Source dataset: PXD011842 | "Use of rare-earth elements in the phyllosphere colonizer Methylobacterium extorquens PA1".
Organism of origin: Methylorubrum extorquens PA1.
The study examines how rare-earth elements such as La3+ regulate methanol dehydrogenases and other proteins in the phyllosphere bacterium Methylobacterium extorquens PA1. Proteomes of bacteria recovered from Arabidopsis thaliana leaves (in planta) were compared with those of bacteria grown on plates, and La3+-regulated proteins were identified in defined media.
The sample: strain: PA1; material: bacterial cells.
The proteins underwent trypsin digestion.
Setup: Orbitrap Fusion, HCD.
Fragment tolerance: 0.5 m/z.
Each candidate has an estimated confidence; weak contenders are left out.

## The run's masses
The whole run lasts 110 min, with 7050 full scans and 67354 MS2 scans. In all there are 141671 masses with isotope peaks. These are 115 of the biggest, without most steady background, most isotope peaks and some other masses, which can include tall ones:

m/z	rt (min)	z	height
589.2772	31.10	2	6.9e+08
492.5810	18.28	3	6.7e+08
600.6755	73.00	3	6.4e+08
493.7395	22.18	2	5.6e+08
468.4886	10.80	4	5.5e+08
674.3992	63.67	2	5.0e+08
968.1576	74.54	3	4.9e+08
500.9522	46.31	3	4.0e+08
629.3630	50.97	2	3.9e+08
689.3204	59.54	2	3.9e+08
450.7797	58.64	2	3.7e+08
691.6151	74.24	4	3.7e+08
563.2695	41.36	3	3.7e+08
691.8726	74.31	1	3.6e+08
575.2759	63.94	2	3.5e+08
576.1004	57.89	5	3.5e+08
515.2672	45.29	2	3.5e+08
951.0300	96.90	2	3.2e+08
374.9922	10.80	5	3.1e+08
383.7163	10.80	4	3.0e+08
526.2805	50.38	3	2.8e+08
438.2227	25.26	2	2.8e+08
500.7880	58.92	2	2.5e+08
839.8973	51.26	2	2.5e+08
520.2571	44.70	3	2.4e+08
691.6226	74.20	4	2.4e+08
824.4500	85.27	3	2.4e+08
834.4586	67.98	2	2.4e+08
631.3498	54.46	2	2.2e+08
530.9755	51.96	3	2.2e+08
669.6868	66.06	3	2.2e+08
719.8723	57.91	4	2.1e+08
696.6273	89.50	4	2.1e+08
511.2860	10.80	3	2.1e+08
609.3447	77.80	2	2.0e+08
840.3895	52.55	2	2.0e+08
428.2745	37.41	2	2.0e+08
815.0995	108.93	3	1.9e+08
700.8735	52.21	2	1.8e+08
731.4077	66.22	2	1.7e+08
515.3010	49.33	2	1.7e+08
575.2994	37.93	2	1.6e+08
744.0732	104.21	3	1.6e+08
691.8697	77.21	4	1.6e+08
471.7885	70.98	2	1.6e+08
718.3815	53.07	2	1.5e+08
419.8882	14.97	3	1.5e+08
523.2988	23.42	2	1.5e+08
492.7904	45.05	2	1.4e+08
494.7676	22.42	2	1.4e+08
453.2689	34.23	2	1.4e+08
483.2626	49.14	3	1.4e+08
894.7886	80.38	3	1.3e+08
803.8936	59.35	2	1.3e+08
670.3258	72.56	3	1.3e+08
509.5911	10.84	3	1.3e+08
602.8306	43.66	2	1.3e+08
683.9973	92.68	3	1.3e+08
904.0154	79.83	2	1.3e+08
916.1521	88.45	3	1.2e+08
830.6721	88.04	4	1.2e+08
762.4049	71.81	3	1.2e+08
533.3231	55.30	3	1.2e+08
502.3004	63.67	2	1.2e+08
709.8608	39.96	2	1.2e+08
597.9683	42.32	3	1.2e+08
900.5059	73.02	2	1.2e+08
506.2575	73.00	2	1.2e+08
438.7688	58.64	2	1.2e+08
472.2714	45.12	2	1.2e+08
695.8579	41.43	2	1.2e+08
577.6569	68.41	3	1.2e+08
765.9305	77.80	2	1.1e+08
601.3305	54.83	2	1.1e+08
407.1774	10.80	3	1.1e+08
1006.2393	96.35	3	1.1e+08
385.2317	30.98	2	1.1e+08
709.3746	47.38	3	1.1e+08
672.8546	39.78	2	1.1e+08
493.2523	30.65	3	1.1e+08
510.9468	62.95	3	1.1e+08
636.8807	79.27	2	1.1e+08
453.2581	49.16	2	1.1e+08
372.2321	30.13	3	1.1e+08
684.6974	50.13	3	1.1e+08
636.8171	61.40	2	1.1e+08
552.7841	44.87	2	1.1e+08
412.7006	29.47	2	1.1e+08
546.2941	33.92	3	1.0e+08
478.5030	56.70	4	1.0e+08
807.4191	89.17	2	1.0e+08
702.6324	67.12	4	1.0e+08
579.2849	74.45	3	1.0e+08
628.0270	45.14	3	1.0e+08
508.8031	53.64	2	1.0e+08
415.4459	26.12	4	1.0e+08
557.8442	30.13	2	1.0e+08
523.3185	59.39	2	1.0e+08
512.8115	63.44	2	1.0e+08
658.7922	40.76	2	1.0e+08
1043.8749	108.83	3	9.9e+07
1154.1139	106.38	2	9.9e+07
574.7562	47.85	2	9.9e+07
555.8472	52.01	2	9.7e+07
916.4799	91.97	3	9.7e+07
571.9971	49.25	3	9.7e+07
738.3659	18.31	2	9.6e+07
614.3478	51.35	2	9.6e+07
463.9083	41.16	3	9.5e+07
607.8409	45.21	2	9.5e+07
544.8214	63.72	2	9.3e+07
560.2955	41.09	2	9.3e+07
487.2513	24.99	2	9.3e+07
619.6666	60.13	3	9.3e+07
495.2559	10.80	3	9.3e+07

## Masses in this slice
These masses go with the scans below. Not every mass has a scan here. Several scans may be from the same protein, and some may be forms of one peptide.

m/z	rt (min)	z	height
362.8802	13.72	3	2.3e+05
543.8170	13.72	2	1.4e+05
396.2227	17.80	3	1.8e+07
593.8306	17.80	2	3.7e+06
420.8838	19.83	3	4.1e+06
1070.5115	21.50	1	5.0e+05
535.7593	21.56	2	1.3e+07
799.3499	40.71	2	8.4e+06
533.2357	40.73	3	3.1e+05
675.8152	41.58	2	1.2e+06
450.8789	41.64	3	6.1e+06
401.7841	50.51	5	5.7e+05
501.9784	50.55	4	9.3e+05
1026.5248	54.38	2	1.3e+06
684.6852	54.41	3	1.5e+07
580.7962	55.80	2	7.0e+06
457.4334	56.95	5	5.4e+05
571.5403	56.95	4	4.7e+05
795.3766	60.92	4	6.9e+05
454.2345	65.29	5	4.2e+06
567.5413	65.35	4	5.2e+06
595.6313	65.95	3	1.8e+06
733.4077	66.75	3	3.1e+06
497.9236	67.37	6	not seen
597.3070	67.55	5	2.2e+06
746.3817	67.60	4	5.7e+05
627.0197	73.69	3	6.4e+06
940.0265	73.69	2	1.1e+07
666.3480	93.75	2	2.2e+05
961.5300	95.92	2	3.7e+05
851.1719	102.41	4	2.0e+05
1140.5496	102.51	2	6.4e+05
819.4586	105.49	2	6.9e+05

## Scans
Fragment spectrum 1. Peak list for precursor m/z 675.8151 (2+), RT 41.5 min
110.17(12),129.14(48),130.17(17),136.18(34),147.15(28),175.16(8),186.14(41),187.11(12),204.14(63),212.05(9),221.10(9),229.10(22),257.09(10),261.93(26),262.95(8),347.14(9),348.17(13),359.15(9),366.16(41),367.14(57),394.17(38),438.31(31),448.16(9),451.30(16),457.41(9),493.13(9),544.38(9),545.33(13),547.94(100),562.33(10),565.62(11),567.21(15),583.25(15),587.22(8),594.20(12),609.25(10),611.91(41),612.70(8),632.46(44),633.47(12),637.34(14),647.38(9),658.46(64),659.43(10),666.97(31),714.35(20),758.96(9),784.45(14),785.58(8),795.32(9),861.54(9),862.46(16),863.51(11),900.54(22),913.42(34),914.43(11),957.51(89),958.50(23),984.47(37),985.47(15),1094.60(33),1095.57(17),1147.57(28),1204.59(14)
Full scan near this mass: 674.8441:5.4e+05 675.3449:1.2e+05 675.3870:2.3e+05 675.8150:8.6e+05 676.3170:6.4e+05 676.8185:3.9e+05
Assignment: GAGAHGWFEAYGK, 99%
Peak annotations: [(547.94, "y9++"), (957.51, "y8"), (204.14, "y2"), (367.14, "y3"), (129.14, "b2"), (611.91, "y11++"), (186.14, "b3"), (394.17, "b5"), (984.47, "b10"), (136.18, "imm Y"), (913.42, "b9"), (1094.60, "y9"), (438.31, "y4"), (666.97, "precursor-H2O++"), (1147.57, "b11"), (147.15, "y1"), (958.50, "y8 iso1"), (900.54, "y7"), (229.10, "a4"), (714.35, "y6"), (1095.57, "y9 iso1"), (451.30, "b6"), (567.21, "y5"), (583.25, "y10++"), (985.47, "b10 iso1"), (1204.59, "b12"), (784.45, "b8"), (637.34, "b7"), (110.17, "imm H"), (914.43, "b9 iso1"), (257.09, "b4"), (647.38, "y12++"), (457.41, "b9++"), (785.58, "b8 iso1")]

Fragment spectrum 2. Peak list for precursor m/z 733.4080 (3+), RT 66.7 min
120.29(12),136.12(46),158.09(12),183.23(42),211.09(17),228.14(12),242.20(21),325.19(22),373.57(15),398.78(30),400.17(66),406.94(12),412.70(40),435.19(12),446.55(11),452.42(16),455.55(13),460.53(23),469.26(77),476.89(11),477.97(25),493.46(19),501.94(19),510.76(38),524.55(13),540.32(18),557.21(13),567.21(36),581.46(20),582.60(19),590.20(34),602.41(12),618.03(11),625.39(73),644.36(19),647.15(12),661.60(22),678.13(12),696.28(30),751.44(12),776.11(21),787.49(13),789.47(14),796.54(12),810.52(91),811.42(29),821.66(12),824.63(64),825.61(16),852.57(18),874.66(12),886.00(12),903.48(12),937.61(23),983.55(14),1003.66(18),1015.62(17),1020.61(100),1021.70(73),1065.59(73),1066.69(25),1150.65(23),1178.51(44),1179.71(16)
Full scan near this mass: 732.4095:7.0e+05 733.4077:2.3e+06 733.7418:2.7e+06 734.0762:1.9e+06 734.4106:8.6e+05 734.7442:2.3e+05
Assignment: YRVGANYLQLPINAPQPGVK, 90%
Peak annotations: [(1020.61, "y10"), (810.52, "y8"), (469.26, "b8++"), (1021.70, "y10 iso1"), (1065.59, "b9"), (625.39, "y6"), (400.17, "y4"), (824.63, "b7"), (136.12, "imm Y"), (1178.51, "b10"), (412.70, "b7++"), (510.76, "y10++"), (567.21, "y11++"), (590.20, "b10++"), (696.28, "y7"), (811.42, "y8 iso1"), (1066.69, "b9 iso1"), (937.61, "b8"), (644.36, "b6-NH3"), (825.61, "b7 iso1"), (787.49, "b14++"), (228.14, "y2-H2O")]

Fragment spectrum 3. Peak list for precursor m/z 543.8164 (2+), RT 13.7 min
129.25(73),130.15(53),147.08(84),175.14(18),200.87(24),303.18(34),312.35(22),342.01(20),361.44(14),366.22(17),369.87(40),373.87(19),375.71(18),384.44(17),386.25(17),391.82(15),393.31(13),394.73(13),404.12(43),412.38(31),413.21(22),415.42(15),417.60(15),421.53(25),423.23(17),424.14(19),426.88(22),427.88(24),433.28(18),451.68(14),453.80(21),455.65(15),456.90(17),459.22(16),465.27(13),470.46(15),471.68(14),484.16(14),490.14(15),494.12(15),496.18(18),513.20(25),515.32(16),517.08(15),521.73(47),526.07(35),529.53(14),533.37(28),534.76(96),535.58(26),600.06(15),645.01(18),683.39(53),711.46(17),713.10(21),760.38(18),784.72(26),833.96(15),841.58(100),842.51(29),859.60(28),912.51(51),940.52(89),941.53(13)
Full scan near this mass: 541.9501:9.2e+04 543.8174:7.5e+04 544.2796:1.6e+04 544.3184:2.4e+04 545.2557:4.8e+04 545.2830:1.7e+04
Assignment: ARVLNETGVK, 99%
Peak annotations: [(841.58, "b8"), (534.76, "precursor-H2O++"), (940.52, "b9"), (147.08, "y1"), (129.25, "y1-H2O"), (683.39, "b6"), (404.12, "y4"), (303.18, "y3"), (842.51, "b8 iso1"), (859.60, "y8"), (533.37, "y5"), (760.38, "y7"), (423.23, "b4-NH3"), (386.25, "y4-H2O"), (515.32, "y5-H2O"), (941.53, "b9 iso1")]

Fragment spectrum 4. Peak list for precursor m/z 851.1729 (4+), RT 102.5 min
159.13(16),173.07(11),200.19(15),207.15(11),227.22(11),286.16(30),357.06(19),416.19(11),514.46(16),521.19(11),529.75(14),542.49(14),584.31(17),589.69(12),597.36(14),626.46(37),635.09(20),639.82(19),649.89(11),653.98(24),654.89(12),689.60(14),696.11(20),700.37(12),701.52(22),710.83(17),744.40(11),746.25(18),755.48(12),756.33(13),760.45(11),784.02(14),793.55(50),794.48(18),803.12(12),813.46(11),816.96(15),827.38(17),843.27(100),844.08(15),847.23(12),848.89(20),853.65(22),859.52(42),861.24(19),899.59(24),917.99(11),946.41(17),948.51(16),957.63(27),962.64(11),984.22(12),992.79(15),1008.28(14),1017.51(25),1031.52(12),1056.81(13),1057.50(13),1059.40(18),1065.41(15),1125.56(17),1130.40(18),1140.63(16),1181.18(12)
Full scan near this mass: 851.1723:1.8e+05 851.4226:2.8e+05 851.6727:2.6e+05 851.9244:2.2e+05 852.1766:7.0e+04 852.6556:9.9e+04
Assignment: SFQDWEREDLIANLVADMKQC[Carbamidomethyl]PEPIQLR, 99%
Peak annotations: [(843.27, "y14++"), (793.55, "y13++ or b6"), (859.52, "b14++"), (626.46, "y5"), (899.59, "y15++"), (653.98, "b10++"), (635.09, "y10++"), (1140.63, "y9"), (159.13, "imm W"), (597.36, "b9++"), (1056.81, "y26+++"), (803.12, "b13++"), (755.48, "y6"), (700.37, "y11++"), (207.15, "a2"), (416.19, "y3")]

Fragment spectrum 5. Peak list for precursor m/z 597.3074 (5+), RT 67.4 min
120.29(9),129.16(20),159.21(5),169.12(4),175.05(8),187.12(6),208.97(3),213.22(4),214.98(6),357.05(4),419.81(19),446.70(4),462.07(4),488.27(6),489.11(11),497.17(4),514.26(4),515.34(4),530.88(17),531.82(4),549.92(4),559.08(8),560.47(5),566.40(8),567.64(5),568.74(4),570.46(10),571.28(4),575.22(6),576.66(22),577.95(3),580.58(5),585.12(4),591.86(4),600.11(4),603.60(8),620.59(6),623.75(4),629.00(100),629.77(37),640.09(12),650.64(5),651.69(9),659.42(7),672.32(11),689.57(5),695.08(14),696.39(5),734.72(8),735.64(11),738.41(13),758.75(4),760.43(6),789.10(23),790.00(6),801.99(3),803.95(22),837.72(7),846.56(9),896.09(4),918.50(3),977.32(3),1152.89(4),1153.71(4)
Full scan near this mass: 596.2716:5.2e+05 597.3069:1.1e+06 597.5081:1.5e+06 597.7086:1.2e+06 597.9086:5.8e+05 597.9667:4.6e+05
Assignment: DAIKFPDMIHAFKPDPVTNRQEAWR, 99%
Peak annotations: [(629.00, "y10++"), (530.88, "y8++"), (672.32, "b6"), (651.69, "y16+++"), (120.29, "imm F"), (734.72, "y12++"), (175.05, "y1"), (187.12, "b2"), (575.22, "b5"), (169.12, "b2-H2O"), (918.50, "b8")]

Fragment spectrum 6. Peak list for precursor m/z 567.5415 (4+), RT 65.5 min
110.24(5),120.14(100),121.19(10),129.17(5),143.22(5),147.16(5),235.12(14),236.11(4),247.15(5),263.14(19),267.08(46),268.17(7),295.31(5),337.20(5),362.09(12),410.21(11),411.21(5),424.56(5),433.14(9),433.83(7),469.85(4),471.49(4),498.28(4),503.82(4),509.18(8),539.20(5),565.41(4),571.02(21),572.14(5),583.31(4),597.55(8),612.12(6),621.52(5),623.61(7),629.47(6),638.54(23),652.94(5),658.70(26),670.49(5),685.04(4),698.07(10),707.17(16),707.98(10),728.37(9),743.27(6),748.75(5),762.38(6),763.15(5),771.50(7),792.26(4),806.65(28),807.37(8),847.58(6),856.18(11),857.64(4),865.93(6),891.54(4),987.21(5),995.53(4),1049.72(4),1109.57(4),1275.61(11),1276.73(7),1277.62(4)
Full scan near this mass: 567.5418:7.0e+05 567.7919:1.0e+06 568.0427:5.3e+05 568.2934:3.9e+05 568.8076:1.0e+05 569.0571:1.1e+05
Assignment: FFDFVAQHPEAIHMVTHLK, 99%
Peak annotations: [(120.14, "imm F"), (267.08, "a2"), (806.65, "y14++"), (658.70, "y17+++"), (638.54, "y11++"), (571.02, "y15+++"), (707.17, "y12++"), (856.18, "y15++"), (1275.61, "y11"), (410.21, "b3"), (698.07, "y12-H2O++"), (728.37, "y6"), (433.14, "y7++"), (597.55, "y5"), (1276.73, "y11 iso1"), (129.17, "y1-H2O"), (110.24, "imm H"), (987.21, "y17++"), (295.31, "b2"), (147.16, "y1"), (539.20, "b4-H2O"), (1049.72, "y9"), (498.28, "y4")]

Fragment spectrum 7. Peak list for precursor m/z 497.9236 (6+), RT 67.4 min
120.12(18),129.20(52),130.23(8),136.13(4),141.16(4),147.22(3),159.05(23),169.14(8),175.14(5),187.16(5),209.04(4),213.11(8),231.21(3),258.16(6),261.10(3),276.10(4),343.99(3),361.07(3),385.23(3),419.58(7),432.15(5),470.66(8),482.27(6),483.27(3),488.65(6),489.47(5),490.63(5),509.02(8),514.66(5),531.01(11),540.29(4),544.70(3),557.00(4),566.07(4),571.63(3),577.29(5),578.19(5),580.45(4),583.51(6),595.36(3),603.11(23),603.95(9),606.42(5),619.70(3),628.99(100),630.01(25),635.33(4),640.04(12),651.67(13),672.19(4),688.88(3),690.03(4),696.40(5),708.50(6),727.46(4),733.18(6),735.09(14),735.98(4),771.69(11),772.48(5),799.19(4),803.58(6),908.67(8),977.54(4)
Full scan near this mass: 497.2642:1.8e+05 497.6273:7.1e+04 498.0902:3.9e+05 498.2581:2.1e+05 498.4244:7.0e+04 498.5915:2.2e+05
The same neutral mass as scan 5, at another charge and at about the same time. Recurring here: scan 5's b2, y1, y8++, y10++, y12++ and y16+++.
Assignment: DAIKFPDMIHAFKPDPVTNRQEAWR, 99%
Peak annotations: [(628.99, "y10++"), (159.05, "imm W"), (120.12, "imm F"), (735.09, "y12++"), (651.67, "y16+++"), (531.01, "y8++"), (169.14, "b2-H2O"), (175.14, "y1"), (432.15, "y3"), (187.16, "b2"), (361.07, "y2")]

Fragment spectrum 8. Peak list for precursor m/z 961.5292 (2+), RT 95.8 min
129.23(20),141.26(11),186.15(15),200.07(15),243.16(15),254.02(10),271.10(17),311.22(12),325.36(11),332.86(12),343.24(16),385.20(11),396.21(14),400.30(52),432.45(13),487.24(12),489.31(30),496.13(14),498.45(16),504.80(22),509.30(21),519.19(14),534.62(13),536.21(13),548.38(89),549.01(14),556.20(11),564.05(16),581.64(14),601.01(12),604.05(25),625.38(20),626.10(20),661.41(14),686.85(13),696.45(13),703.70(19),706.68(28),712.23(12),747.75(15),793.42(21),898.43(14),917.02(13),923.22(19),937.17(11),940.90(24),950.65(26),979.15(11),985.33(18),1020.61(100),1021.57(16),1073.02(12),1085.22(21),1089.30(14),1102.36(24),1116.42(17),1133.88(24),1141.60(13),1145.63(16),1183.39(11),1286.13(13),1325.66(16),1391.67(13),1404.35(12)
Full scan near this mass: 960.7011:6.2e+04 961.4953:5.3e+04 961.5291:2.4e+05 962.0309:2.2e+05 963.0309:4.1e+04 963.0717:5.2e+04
Against scan 2, the neutral mass is about 276.16 Da lighter. The peaks in common include scan 2's y4, y6, y7 and y10. Moved by the same mass: scan 2's b7 to 548.38 (b5 here), b8 to 661.41 (b6 here).
Assignment: [Carbamyl]-VGANYLQLPINAPQPGVK, 90%
Peak annotations: [(1020.61, "y10"), (548.38, "b5"), (400.30, "y4"), (1133.88, "y11"), (793.42, "y8-NH3"), (625.38, "y6"), (271.10, "b3"), (1021.57, "y10 iso1"), (200.07, "b2"), (243.16, "a3"), (661.41, "b6"), (696.45, "y7"), (385.20, "b4")]

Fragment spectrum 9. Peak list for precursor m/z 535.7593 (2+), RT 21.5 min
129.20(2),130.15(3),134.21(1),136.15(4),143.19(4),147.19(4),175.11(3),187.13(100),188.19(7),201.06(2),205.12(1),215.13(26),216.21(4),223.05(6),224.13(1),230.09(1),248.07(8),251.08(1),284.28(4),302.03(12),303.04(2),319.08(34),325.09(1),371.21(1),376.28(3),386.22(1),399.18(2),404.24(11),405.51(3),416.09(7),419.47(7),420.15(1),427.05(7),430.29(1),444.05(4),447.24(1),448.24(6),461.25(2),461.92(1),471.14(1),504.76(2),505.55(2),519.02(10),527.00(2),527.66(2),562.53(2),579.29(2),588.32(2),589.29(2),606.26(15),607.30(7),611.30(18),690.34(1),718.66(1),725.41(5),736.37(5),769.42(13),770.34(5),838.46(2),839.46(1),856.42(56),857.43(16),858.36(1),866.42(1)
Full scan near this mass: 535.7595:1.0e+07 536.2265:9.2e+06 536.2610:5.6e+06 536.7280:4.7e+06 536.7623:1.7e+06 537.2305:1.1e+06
Assignment: TLSYSDTQR, 99%
Peak annotations: [(187.13, "a2"), (856.42, "y7"), (215.13, "b2"), (857.43, "y7 iso1"), (606.26, "y5"), (769.42, "y6"), (302.03, "b3"), (404.24, "y3"), (519.02, "y4"), (607.30, "y5 iso1"), (770.34, "y6 iso1"), (136.15, "imm Y"), (284.28, "b3-H2O"), (175.11, "y1"), (588.32, "y5-H2O")]

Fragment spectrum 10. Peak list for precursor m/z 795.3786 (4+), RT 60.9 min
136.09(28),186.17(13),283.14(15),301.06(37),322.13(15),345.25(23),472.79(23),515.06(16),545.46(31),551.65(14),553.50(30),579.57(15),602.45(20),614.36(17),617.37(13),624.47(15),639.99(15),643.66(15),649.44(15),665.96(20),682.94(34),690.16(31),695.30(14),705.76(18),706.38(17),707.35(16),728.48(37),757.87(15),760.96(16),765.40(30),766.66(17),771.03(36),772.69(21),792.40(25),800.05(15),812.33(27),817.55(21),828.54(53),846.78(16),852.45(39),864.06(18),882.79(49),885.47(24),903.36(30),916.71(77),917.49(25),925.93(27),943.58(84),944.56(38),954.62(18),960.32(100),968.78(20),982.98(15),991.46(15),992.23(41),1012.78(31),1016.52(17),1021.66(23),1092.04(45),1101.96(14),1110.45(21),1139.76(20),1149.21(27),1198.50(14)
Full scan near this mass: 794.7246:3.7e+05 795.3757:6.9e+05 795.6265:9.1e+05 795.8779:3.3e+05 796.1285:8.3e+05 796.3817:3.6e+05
Assignment: DGQMTYSVDGTGPNRHINYEPSTLAEGLR, 99%
Peak annotations: [(960.32, "y26+++"), (943.58, "y9"), (916.71, "y25+++"), (828.54, "y23+++ or y8-H2O"), (1092.04, "y20++"), (944.56, "y9 iso1"), (728.48, "y20+++"), (301.06, "b3"), (545.46, "y5"), (1012.78, "y18++"), (765.40, "b7-H2O"), (136.09, "imm Y"), (1149.21, "y21++"), (345.25, "y3"), (766.66, "y21+++"), (846.78, "y8"), (283.14, "b3-H2O")]

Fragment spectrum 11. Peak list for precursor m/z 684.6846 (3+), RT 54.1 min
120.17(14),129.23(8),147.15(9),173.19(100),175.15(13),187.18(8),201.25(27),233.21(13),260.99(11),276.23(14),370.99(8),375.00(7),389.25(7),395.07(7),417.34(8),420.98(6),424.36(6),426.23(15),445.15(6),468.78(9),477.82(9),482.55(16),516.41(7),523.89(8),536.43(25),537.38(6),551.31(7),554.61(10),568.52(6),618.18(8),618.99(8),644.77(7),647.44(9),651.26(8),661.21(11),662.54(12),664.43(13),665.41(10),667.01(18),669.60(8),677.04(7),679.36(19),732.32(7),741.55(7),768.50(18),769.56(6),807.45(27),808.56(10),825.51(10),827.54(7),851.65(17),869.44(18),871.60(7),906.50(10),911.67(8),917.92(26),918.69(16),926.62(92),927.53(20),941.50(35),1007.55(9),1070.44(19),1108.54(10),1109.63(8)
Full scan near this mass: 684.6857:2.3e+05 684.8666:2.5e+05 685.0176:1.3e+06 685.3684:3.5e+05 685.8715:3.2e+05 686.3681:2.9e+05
Assignment: TVGERGPATLENYQFIEK, 99%
Peak annotations: [(173.19, "a2"), (926.62, "y16++"), (941.50, "y7"), (201.25, "b2"), (536.43, "y4"), (1070.44, "y8"), (768.50, "b8"), (869.44, "b9"), (426.23, "b9-H2O++"), (276.23, "y2"), (120.17, "imm F"), (664.43, "y5"), (647.44, "y5-NH3"), (147.15, "y1"), (129.23, "y1-H2O"), (618.18, "y16+++"), (827.54, "y6"), (389.25, "y3"), (537.38, "y4 iso1"), (769.56, "b8 iso1")]

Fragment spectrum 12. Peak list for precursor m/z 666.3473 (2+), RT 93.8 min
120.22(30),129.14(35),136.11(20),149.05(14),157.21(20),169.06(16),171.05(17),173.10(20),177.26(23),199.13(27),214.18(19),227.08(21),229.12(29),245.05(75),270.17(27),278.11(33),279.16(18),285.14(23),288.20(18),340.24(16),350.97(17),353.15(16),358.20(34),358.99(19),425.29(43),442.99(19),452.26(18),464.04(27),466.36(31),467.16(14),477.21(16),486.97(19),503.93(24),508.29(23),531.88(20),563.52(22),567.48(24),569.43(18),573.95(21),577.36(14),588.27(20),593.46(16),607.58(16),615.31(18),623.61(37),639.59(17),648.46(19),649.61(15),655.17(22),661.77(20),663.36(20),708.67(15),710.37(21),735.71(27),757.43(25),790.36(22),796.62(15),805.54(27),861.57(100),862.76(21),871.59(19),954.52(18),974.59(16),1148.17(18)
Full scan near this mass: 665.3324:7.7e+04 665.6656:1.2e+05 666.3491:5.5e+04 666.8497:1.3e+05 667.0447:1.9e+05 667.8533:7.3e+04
Assignment: EDLIANLVADMK, 99%
Peak annotations: [(861.57, "y8"), (245.05, "b2"), (129.14, "y1-H2O"), (358.20, "b3"), (278.11, "y2"), (464.04, "y4"), (790.36, "y7"), (227.08, "b2-H2O"), (862.76, "y8 iso1"), (340.24, "b3-H2O"), (974.59, "y9")]

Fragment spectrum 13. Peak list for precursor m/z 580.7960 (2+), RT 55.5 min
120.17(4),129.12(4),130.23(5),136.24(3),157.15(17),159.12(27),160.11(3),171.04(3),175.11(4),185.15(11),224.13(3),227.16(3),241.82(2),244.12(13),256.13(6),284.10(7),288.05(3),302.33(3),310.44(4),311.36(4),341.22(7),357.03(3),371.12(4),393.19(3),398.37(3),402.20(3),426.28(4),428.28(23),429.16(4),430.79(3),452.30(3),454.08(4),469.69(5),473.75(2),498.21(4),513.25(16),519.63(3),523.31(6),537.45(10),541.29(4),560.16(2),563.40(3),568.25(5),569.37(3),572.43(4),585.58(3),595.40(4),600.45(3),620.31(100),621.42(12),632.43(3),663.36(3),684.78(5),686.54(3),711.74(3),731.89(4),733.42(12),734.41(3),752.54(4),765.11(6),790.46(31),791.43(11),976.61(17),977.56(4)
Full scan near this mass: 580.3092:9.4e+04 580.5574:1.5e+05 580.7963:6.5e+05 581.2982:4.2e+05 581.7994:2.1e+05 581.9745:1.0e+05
Assignment: SPWGIPANYR, 99%
Peak annotations: [(620.31, "y5"), (790.46, "y7"), (159.12, "imm W"), (428.28, "b4"), (157.15, "a2 or y1-H2O"), (976.61, "y8"), (513.25, "a5"), (733.42, "y6"), (621.42, "y5 iso1"), (185.15, "b2"), (791.43, "y7 iso1"), (537.45, "y9++"), (977.56, "y8 iso1"), (371.12, "b3"), (541.29, "b5"), (175.11, "y1"), (429.16, "b4 iso1"), (734.41, "y6 iso1"), (452.30, "y3"), (136.24, "imm Y")]

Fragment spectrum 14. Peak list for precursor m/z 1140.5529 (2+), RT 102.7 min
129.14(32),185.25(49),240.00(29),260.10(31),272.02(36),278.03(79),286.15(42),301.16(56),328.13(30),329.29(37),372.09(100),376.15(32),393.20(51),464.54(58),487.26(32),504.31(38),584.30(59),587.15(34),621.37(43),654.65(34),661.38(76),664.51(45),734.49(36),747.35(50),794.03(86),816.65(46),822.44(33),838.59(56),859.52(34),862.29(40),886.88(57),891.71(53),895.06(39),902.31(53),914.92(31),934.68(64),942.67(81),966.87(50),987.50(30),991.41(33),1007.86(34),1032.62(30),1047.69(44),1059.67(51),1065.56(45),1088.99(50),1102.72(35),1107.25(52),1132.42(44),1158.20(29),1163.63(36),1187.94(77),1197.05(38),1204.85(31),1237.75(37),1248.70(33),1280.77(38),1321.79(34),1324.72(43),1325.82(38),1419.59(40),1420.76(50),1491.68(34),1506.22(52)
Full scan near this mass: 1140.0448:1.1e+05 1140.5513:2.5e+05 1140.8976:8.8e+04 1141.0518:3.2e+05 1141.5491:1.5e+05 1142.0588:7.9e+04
Assignment: SFQDWEREDLIANLVADMK, 90%
Peak annotations: [(278.03, "y2"), (464.54, "y4"), (902.31, "y15++"), (393.20, "y3"), (664.51, "b5"), (1419.59, "b11"), (129.14, "y1-H2O"), (240.00, "b4++")]

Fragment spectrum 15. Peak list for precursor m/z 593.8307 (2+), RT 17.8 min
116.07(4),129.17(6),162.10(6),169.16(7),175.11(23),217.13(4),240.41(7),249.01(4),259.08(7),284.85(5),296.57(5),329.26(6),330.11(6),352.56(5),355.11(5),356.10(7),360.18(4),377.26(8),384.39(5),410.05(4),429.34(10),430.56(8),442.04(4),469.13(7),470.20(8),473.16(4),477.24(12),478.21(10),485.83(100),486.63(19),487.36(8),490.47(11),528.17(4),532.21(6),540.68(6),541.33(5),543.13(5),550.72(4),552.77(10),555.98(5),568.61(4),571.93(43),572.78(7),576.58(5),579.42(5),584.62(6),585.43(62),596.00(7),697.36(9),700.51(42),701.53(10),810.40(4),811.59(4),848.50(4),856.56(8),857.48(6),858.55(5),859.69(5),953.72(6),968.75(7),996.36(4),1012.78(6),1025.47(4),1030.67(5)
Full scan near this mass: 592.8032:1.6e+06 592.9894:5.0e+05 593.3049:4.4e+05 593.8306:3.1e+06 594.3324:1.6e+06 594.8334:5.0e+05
Assignment: SENRPILTTR, 99%
Peak annotations: [(485.83, "y8++"), (700.51, "y6"), (175.11, "y1"), (490.47, "y4"), (701.53, "y6 iso1"), (697.36, "b6"), (470.20, "b4-NH3"), (487.36, "b4"), (856.56, "y7"), (377.26, "y3"), (360.18, "y3-NH3"), (810.40, "b7"), (217.13, "b2")]

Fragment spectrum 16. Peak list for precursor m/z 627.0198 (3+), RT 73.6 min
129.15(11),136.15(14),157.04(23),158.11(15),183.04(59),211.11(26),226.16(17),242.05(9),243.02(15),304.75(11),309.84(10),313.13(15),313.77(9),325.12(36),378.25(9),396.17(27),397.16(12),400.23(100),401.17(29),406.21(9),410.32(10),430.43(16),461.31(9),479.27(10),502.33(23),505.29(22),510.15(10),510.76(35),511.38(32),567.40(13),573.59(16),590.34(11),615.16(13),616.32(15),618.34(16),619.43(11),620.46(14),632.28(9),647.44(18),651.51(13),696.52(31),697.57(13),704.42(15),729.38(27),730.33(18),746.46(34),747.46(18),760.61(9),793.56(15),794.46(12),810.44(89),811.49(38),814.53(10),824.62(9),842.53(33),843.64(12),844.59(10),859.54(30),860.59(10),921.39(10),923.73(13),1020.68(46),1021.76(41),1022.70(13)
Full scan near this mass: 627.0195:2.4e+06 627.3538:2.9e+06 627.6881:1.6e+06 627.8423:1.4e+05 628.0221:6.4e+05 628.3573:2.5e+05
Compared with scan 8, the neutral mass is about 43.01 Da lighter. The peaks in common include scan 8's y4, y7 and y10. Moved by the same mass: scan 8's b2 to 157.04, b5 to 505.29, b6 to 618.34.
Assignment: VGANYLQLPINAPQPGVK, 99%
Peak annotations: [(400.23, "y4"), (810.44, "y8"), (1020.68, "y10"), (811.49, "y8 iso1"), (325.12, "b4-NH3"), (510.76, "y10++"), (746.46, "b7"), (842.53, "b8-NH3"), (696.52, "y7"), (859.54, "b8"), (401.17, "y4 iso1"), (729.38, "b7-NH3"), (157.04, "b2"), (505.29, "b5"), (747.46, "b7 iso1"), (618.34, "b6"), (793.56, "y8-NH3"), (136.15, "imm Y"), (923.73, "y9"), (567.40, "y11++"), (697.57, "y7 iso1"), (843.64, "b8-NH3 iso1"), (129.15, "a2 or y1-H2O"), (860.59, "b8 iso1")]

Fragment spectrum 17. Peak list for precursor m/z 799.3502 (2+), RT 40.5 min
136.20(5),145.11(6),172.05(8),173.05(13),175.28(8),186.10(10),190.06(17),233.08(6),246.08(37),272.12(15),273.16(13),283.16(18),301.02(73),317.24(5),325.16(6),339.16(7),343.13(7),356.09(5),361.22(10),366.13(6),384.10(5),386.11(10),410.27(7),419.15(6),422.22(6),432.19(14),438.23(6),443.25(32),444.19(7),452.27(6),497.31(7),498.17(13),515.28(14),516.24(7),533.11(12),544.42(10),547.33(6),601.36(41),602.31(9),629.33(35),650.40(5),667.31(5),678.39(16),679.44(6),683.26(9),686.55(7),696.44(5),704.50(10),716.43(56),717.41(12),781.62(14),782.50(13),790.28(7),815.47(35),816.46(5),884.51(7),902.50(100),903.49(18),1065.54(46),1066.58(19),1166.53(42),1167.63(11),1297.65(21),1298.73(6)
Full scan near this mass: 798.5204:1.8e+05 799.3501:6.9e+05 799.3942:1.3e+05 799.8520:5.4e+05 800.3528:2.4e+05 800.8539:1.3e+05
Assignment: DGQMTYSVDGTGPNR, 99%
Peak annotations: [(902.50, "y9"), (301.02, "b3"), (716.43, "y7"), (1065.54, "y10"), (1166.53, "y11"), (601.36, "y6"), (815.47, "y8"), (443.25, "y4"), (1297.65, "y12"), (1066.58, "y10 iso1"), (903.49, "y9 iso1"), (283.16, "b3-H2O"), (678.39, "b6-H2O"), (272.12, "y2-NH3"), (515.28, "b5-H2O"), (432.19, "b4"), (173.05, "b2"), (533.11, "b5"), (717.41, "y7 iso1"), (1167.63, "y11 iso1"), (704.50, "y13-H2O++"), (386.11, "y3"), (544.42, "y5"), (602.31, "y6 iso1"), (175.28, "y1"), (884.51, "y9-H2O"), (790.28, "precursor-H2O++"), (444.19, "y4 iso1"), (1298.73, "y12 iso1"), (679.44, "b6-H2O iso1"), (145.11, "a2"), (816.46, "y8 iso1"), (136.20, "imm Y"), (696.44, "b6")]

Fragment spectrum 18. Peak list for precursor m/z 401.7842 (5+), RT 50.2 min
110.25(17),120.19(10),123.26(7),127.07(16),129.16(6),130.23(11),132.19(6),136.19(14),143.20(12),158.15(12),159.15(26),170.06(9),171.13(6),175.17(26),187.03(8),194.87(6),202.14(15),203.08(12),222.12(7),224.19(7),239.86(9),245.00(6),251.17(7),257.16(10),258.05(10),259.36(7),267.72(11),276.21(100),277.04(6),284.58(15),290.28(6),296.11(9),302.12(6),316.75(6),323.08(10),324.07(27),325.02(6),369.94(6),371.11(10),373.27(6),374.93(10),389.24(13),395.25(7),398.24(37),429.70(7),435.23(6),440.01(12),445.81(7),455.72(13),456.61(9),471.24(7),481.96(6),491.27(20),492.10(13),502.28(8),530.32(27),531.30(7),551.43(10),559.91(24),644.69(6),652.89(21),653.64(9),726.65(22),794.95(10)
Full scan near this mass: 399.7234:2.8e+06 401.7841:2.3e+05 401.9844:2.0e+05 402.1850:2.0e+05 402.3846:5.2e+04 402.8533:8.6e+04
Assignment: MVWHFWHADEDYGRR, 99%
Peak annotations: [(276.21, "y4++"), (175.17, "y1"), (159.15, "imm W"), (559.91, "y9++"), (726.65, "y11++"), (652.89, "y10++"), (491.27, "y8++"), (110.25, "imm H"), (136.19, "imm Y"), (389.24, "a3"), (455.72, "y7++"), (158.15, "y1-NH3"), (551.43, "y4"), (794.95, "y12++"), (120.19, "imm F"), (194.87, "y3++")]

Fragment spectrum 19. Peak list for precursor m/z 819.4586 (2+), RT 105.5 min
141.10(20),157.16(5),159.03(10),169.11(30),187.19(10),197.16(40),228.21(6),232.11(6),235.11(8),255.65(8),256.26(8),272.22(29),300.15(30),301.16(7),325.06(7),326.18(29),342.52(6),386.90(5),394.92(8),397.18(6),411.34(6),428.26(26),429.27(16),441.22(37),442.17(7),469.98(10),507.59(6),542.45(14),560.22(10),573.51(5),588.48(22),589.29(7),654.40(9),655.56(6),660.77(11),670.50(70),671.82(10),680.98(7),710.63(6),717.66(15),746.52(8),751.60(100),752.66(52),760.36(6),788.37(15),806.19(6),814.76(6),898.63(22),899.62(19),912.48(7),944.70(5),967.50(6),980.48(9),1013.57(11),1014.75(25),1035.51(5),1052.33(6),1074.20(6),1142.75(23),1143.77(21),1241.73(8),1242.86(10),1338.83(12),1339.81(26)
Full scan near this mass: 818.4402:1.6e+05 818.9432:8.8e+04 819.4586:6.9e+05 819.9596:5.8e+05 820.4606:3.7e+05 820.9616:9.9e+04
Assignment: LWPVEDFPLLPVGR, 99%
Peak annotations: [(751.60, "y7"), (752.66, "y7 iso1"), (300.15, "b2"), (272.22, "a2"), (428.26, "y4"), (1142.75, "y10"), (898.63, "y8"), (1143.77, "y10 iso1"), (1338.83, "y12"), (1013.57, "y9"), (159.03, "imm W"), (654.40, "y6"), (1241.73, "y11"), (411.34, "y4-NH3"), (232.11, "y2"), (397.18, "b3"), (507.59, "y9++"), (157.16, "y1-H2O")]

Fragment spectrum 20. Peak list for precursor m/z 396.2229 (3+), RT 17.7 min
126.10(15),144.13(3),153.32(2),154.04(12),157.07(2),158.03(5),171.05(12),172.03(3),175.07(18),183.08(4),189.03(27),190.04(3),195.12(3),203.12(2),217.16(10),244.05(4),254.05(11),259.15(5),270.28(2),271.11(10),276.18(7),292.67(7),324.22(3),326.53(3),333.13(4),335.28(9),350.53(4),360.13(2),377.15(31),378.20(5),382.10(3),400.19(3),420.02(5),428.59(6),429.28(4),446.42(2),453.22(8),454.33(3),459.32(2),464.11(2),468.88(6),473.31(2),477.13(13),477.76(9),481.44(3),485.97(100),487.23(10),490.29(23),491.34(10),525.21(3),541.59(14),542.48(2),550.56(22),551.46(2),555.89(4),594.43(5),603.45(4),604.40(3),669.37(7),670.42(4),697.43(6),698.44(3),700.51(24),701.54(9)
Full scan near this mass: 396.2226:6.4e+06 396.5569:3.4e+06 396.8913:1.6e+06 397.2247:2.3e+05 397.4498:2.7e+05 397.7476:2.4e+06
The same neutral mass as scan 15, in a different charge state and at about the same time. Shared peaks include that scan's b2, b4, b6, y1, y3, y4, y6 and y8++.
Assignment: SENRPILTTR, 99%
Peak annotations: [(485.97, "y8++"), (377.15, "y3"), (189.03, "a2 or y3++"), (700.51, "y6"), (490.29, "y4"), (550.56, "y9++"), (175.07, "y1"), (491.34, "y4 iso1"), (217.16, "b2"), (487.23, "b4"), (701.54, "y6 iso1"), (292.67, "b5++"), (276.18, "y2"), (697.43, "b6"), (378.20, "y3 iso1"), (259.15, "y2-NH3"), (603.45, "y5"), (698.44, "b6 iso1"), (473.31, "y4-NH3")]

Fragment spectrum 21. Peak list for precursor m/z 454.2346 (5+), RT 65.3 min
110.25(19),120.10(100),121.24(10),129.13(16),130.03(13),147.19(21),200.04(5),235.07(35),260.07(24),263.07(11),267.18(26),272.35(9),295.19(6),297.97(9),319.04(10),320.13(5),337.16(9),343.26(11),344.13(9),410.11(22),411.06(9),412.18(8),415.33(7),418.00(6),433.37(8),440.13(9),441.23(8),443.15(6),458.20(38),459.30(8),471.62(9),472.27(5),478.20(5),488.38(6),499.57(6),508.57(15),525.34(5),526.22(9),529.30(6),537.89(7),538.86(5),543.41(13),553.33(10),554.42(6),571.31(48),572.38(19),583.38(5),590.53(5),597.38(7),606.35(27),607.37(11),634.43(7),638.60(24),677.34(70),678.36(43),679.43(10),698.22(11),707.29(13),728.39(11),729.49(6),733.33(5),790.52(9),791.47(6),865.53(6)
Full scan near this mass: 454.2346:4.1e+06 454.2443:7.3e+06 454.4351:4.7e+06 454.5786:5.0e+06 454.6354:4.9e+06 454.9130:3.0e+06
Same neutral mass as scan 6, in a different charge state and at about the same time. The peaks in common include that scan's b2, b3, y1, y5, y6, y7++, y11++ and y15+++.
Assignment: FFDFVAQHPEAIHMVTHLK, 99%
Peak annotations: [(120.10, "imm F"), (571.31, "y15+++"), (267.18, "a2"), (260.07, "y2"), (638.60, "y11++"), (410.11, "b3"), (147.19, "y1"), (110.25, "imm H"), (129.13, "y1-H2O"), (707.29, "y12++ or y18+++"), (728.39, "y6"), (433.37, "y7++"), (597.38, "y5"), (295.19, "b2"), (865.53, "y7"), (729.49, "y6 iso1"), (525.34, "y9++")]

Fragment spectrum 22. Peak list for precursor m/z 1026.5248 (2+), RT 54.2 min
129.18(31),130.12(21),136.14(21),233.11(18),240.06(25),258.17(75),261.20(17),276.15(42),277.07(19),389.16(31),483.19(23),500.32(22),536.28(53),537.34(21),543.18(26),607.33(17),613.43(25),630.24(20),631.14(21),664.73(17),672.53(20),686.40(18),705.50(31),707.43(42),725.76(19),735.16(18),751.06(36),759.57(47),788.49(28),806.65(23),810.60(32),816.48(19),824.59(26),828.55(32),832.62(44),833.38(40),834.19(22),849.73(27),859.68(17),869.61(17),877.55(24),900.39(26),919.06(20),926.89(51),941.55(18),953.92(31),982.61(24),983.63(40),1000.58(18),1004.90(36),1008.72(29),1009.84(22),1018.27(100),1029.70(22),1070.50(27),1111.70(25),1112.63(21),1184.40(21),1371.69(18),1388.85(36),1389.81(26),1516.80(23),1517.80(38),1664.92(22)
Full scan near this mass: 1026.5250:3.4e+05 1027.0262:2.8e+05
The same neutral mass as scan 11, in a different charge state and at about the same time. Shared peaks include that scan's y2, y3, y4, y7, y8 and y16++.
Assignment: TVGERGPATLENYQFIEK, 99%
Peak annotations: [(258.17, "b3"), (536.28, "y4"), (926.89, "y16++"), (832.62, "b15++"), (276.15, "y2"), (389.16, "y3"), (129.18, "y1-H2O"), (953.92, "b17++"), (1070.50, "y8"), (543.18, "b5"), (824.59, "y14-H2O++"), (613.43, "b12++"), (1111.70, "b11"), (240.06, "b3-H2O"), (982.61, "b10"), (1516.80, "b14"), (537.34, "y4 iso1"), (136.14, "imm Y"), (1112.63, "b11 iso1"), (941.55, "y7"), (1371.69, "b13-NH3")]

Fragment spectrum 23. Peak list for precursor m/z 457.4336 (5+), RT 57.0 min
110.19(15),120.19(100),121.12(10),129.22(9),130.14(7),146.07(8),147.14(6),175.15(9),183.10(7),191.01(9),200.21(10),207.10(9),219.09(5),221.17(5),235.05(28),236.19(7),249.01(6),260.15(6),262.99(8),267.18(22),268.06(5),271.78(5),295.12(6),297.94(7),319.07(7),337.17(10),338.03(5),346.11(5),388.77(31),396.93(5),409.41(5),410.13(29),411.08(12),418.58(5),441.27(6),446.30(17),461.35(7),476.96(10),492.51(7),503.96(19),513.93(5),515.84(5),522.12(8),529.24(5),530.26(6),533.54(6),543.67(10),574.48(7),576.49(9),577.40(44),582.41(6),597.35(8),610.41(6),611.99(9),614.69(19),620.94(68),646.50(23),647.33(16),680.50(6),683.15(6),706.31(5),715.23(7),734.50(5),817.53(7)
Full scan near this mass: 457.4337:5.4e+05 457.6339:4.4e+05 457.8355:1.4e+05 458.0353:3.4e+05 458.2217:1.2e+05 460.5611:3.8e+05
Relative to scan 6, this peptide measures about 15.99 Da heavier. Shared peaks include that scan's b2, b3 and y5. Moved by the same mass, divided by the ion's charge: scan 6's y11++ to 646.50, y15+++ to 576.49.
Assignment: FFDFVAQHPEAIHM[Oxidation]VTHLK, 98%
Peak annotations: [(120.19, "imm F"), (410.13, "b3"), (646.50, "y11++"), (267.18, "a2"), (110.19, "imm H"), (476.96, "y12+++"), (543.67, "y14+++"), (576.49, "y15+++"), (597.35, "y5"), (260.15, "y2"), (295.12, "b2"), (533.54, "y9++")]

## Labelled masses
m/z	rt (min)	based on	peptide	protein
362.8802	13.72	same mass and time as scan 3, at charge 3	ARVLNETGVK	katA
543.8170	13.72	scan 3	ARVLNETGVK	katA
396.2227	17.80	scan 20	SENRPILTTR	katA
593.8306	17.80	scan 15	SENRPILTTR	katA
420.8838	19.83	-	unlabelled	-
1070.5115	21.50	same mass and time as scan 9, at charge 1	TLSYSDTQR	katA
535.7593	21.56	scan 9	TLSYSDTQR	katA
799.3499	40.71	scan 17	DGQMTYSVDGTGPNR	katA
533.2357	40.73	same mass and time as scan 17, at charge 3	DGQMTYSVDGTGPNR	katA
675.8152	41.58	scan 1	GAGAHGWFEAYGK	katA
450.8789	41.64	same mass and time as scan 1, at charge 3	GAGAHGWFEAYGK	katA
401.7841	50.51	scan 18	MVWHFWHADEDYGRR	katA
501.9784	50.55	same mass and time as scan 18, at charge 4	MVWHFWHADEDYGRR	katA
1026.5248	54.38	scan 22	TVGERGPATLENYQFIEK	katA
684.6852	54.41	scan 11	TVGERGPATLENYQFIEK	katA
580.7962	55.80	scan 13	SPWGIPANYR	katA
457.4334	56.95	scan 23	FFDFVAQHPEAIHM[Oxidation]VTHLK	katA
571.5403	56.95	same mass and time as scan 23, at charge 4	FFDFVAQHPEAIHM[Oxidation]VTHLK	katA
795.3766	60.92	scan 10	DGQMTYSVDGTGPNRHINYEPSTLAEGLR	katA
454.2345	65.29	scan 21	FFDFVAQHPEAIHMVTHLK	katA
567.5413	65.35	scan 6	FFDFVAQHPEAIHMVTHLK	katA
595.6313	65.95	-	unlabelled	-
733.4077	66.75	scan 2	YRVGANYLQLPINAPQPGVK	katA
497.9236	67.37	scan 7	DAIKFPDMIHAFKPDPVTNRQEAWR	katA
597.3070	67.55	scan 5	DAIKFPDMIHAFKPDPVTNRQEAWR	katA
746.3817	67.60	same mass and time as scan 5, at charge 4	DAIKFPDMIHAFKPDPVTNRQEAWR	katA
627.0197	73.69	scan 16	VGANYLQLPINAPQPGVK	katA
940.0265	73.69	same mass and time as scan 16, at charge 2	VGANYLQLPINAPQPGVK	katA
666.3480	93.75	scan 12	EDLIANLVADMK	katA
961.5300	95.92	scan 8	[Carbamyl]-VGANYLQLPINAPQPGVK	katA
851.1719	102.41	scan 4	SFQDWEREDLIANLVADMKQC[Carbamidomethyl]PEPIQLR	katA
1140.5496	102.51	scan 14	SFQDWEREDLIANLVADMK	katA
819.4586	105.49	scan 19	LWPVEDFPLLPVGR	katA

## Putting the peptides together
- Scans 1, 2, 3, 4, 5, 6, 7, 8, 9, 10, 11, 12, 13, 14, 15, 16, 17, 18, 19, 20, 21, 22 and 23: 17 peptides of Catalase (katA, A0A1S1NVM4, Methylorubrum extorquens). These scans cover residues 2-11, 24-41, 59-71, 83-92, 143-196, 288-301, 341-369, 376-404 and 442-484 of its 530 residues.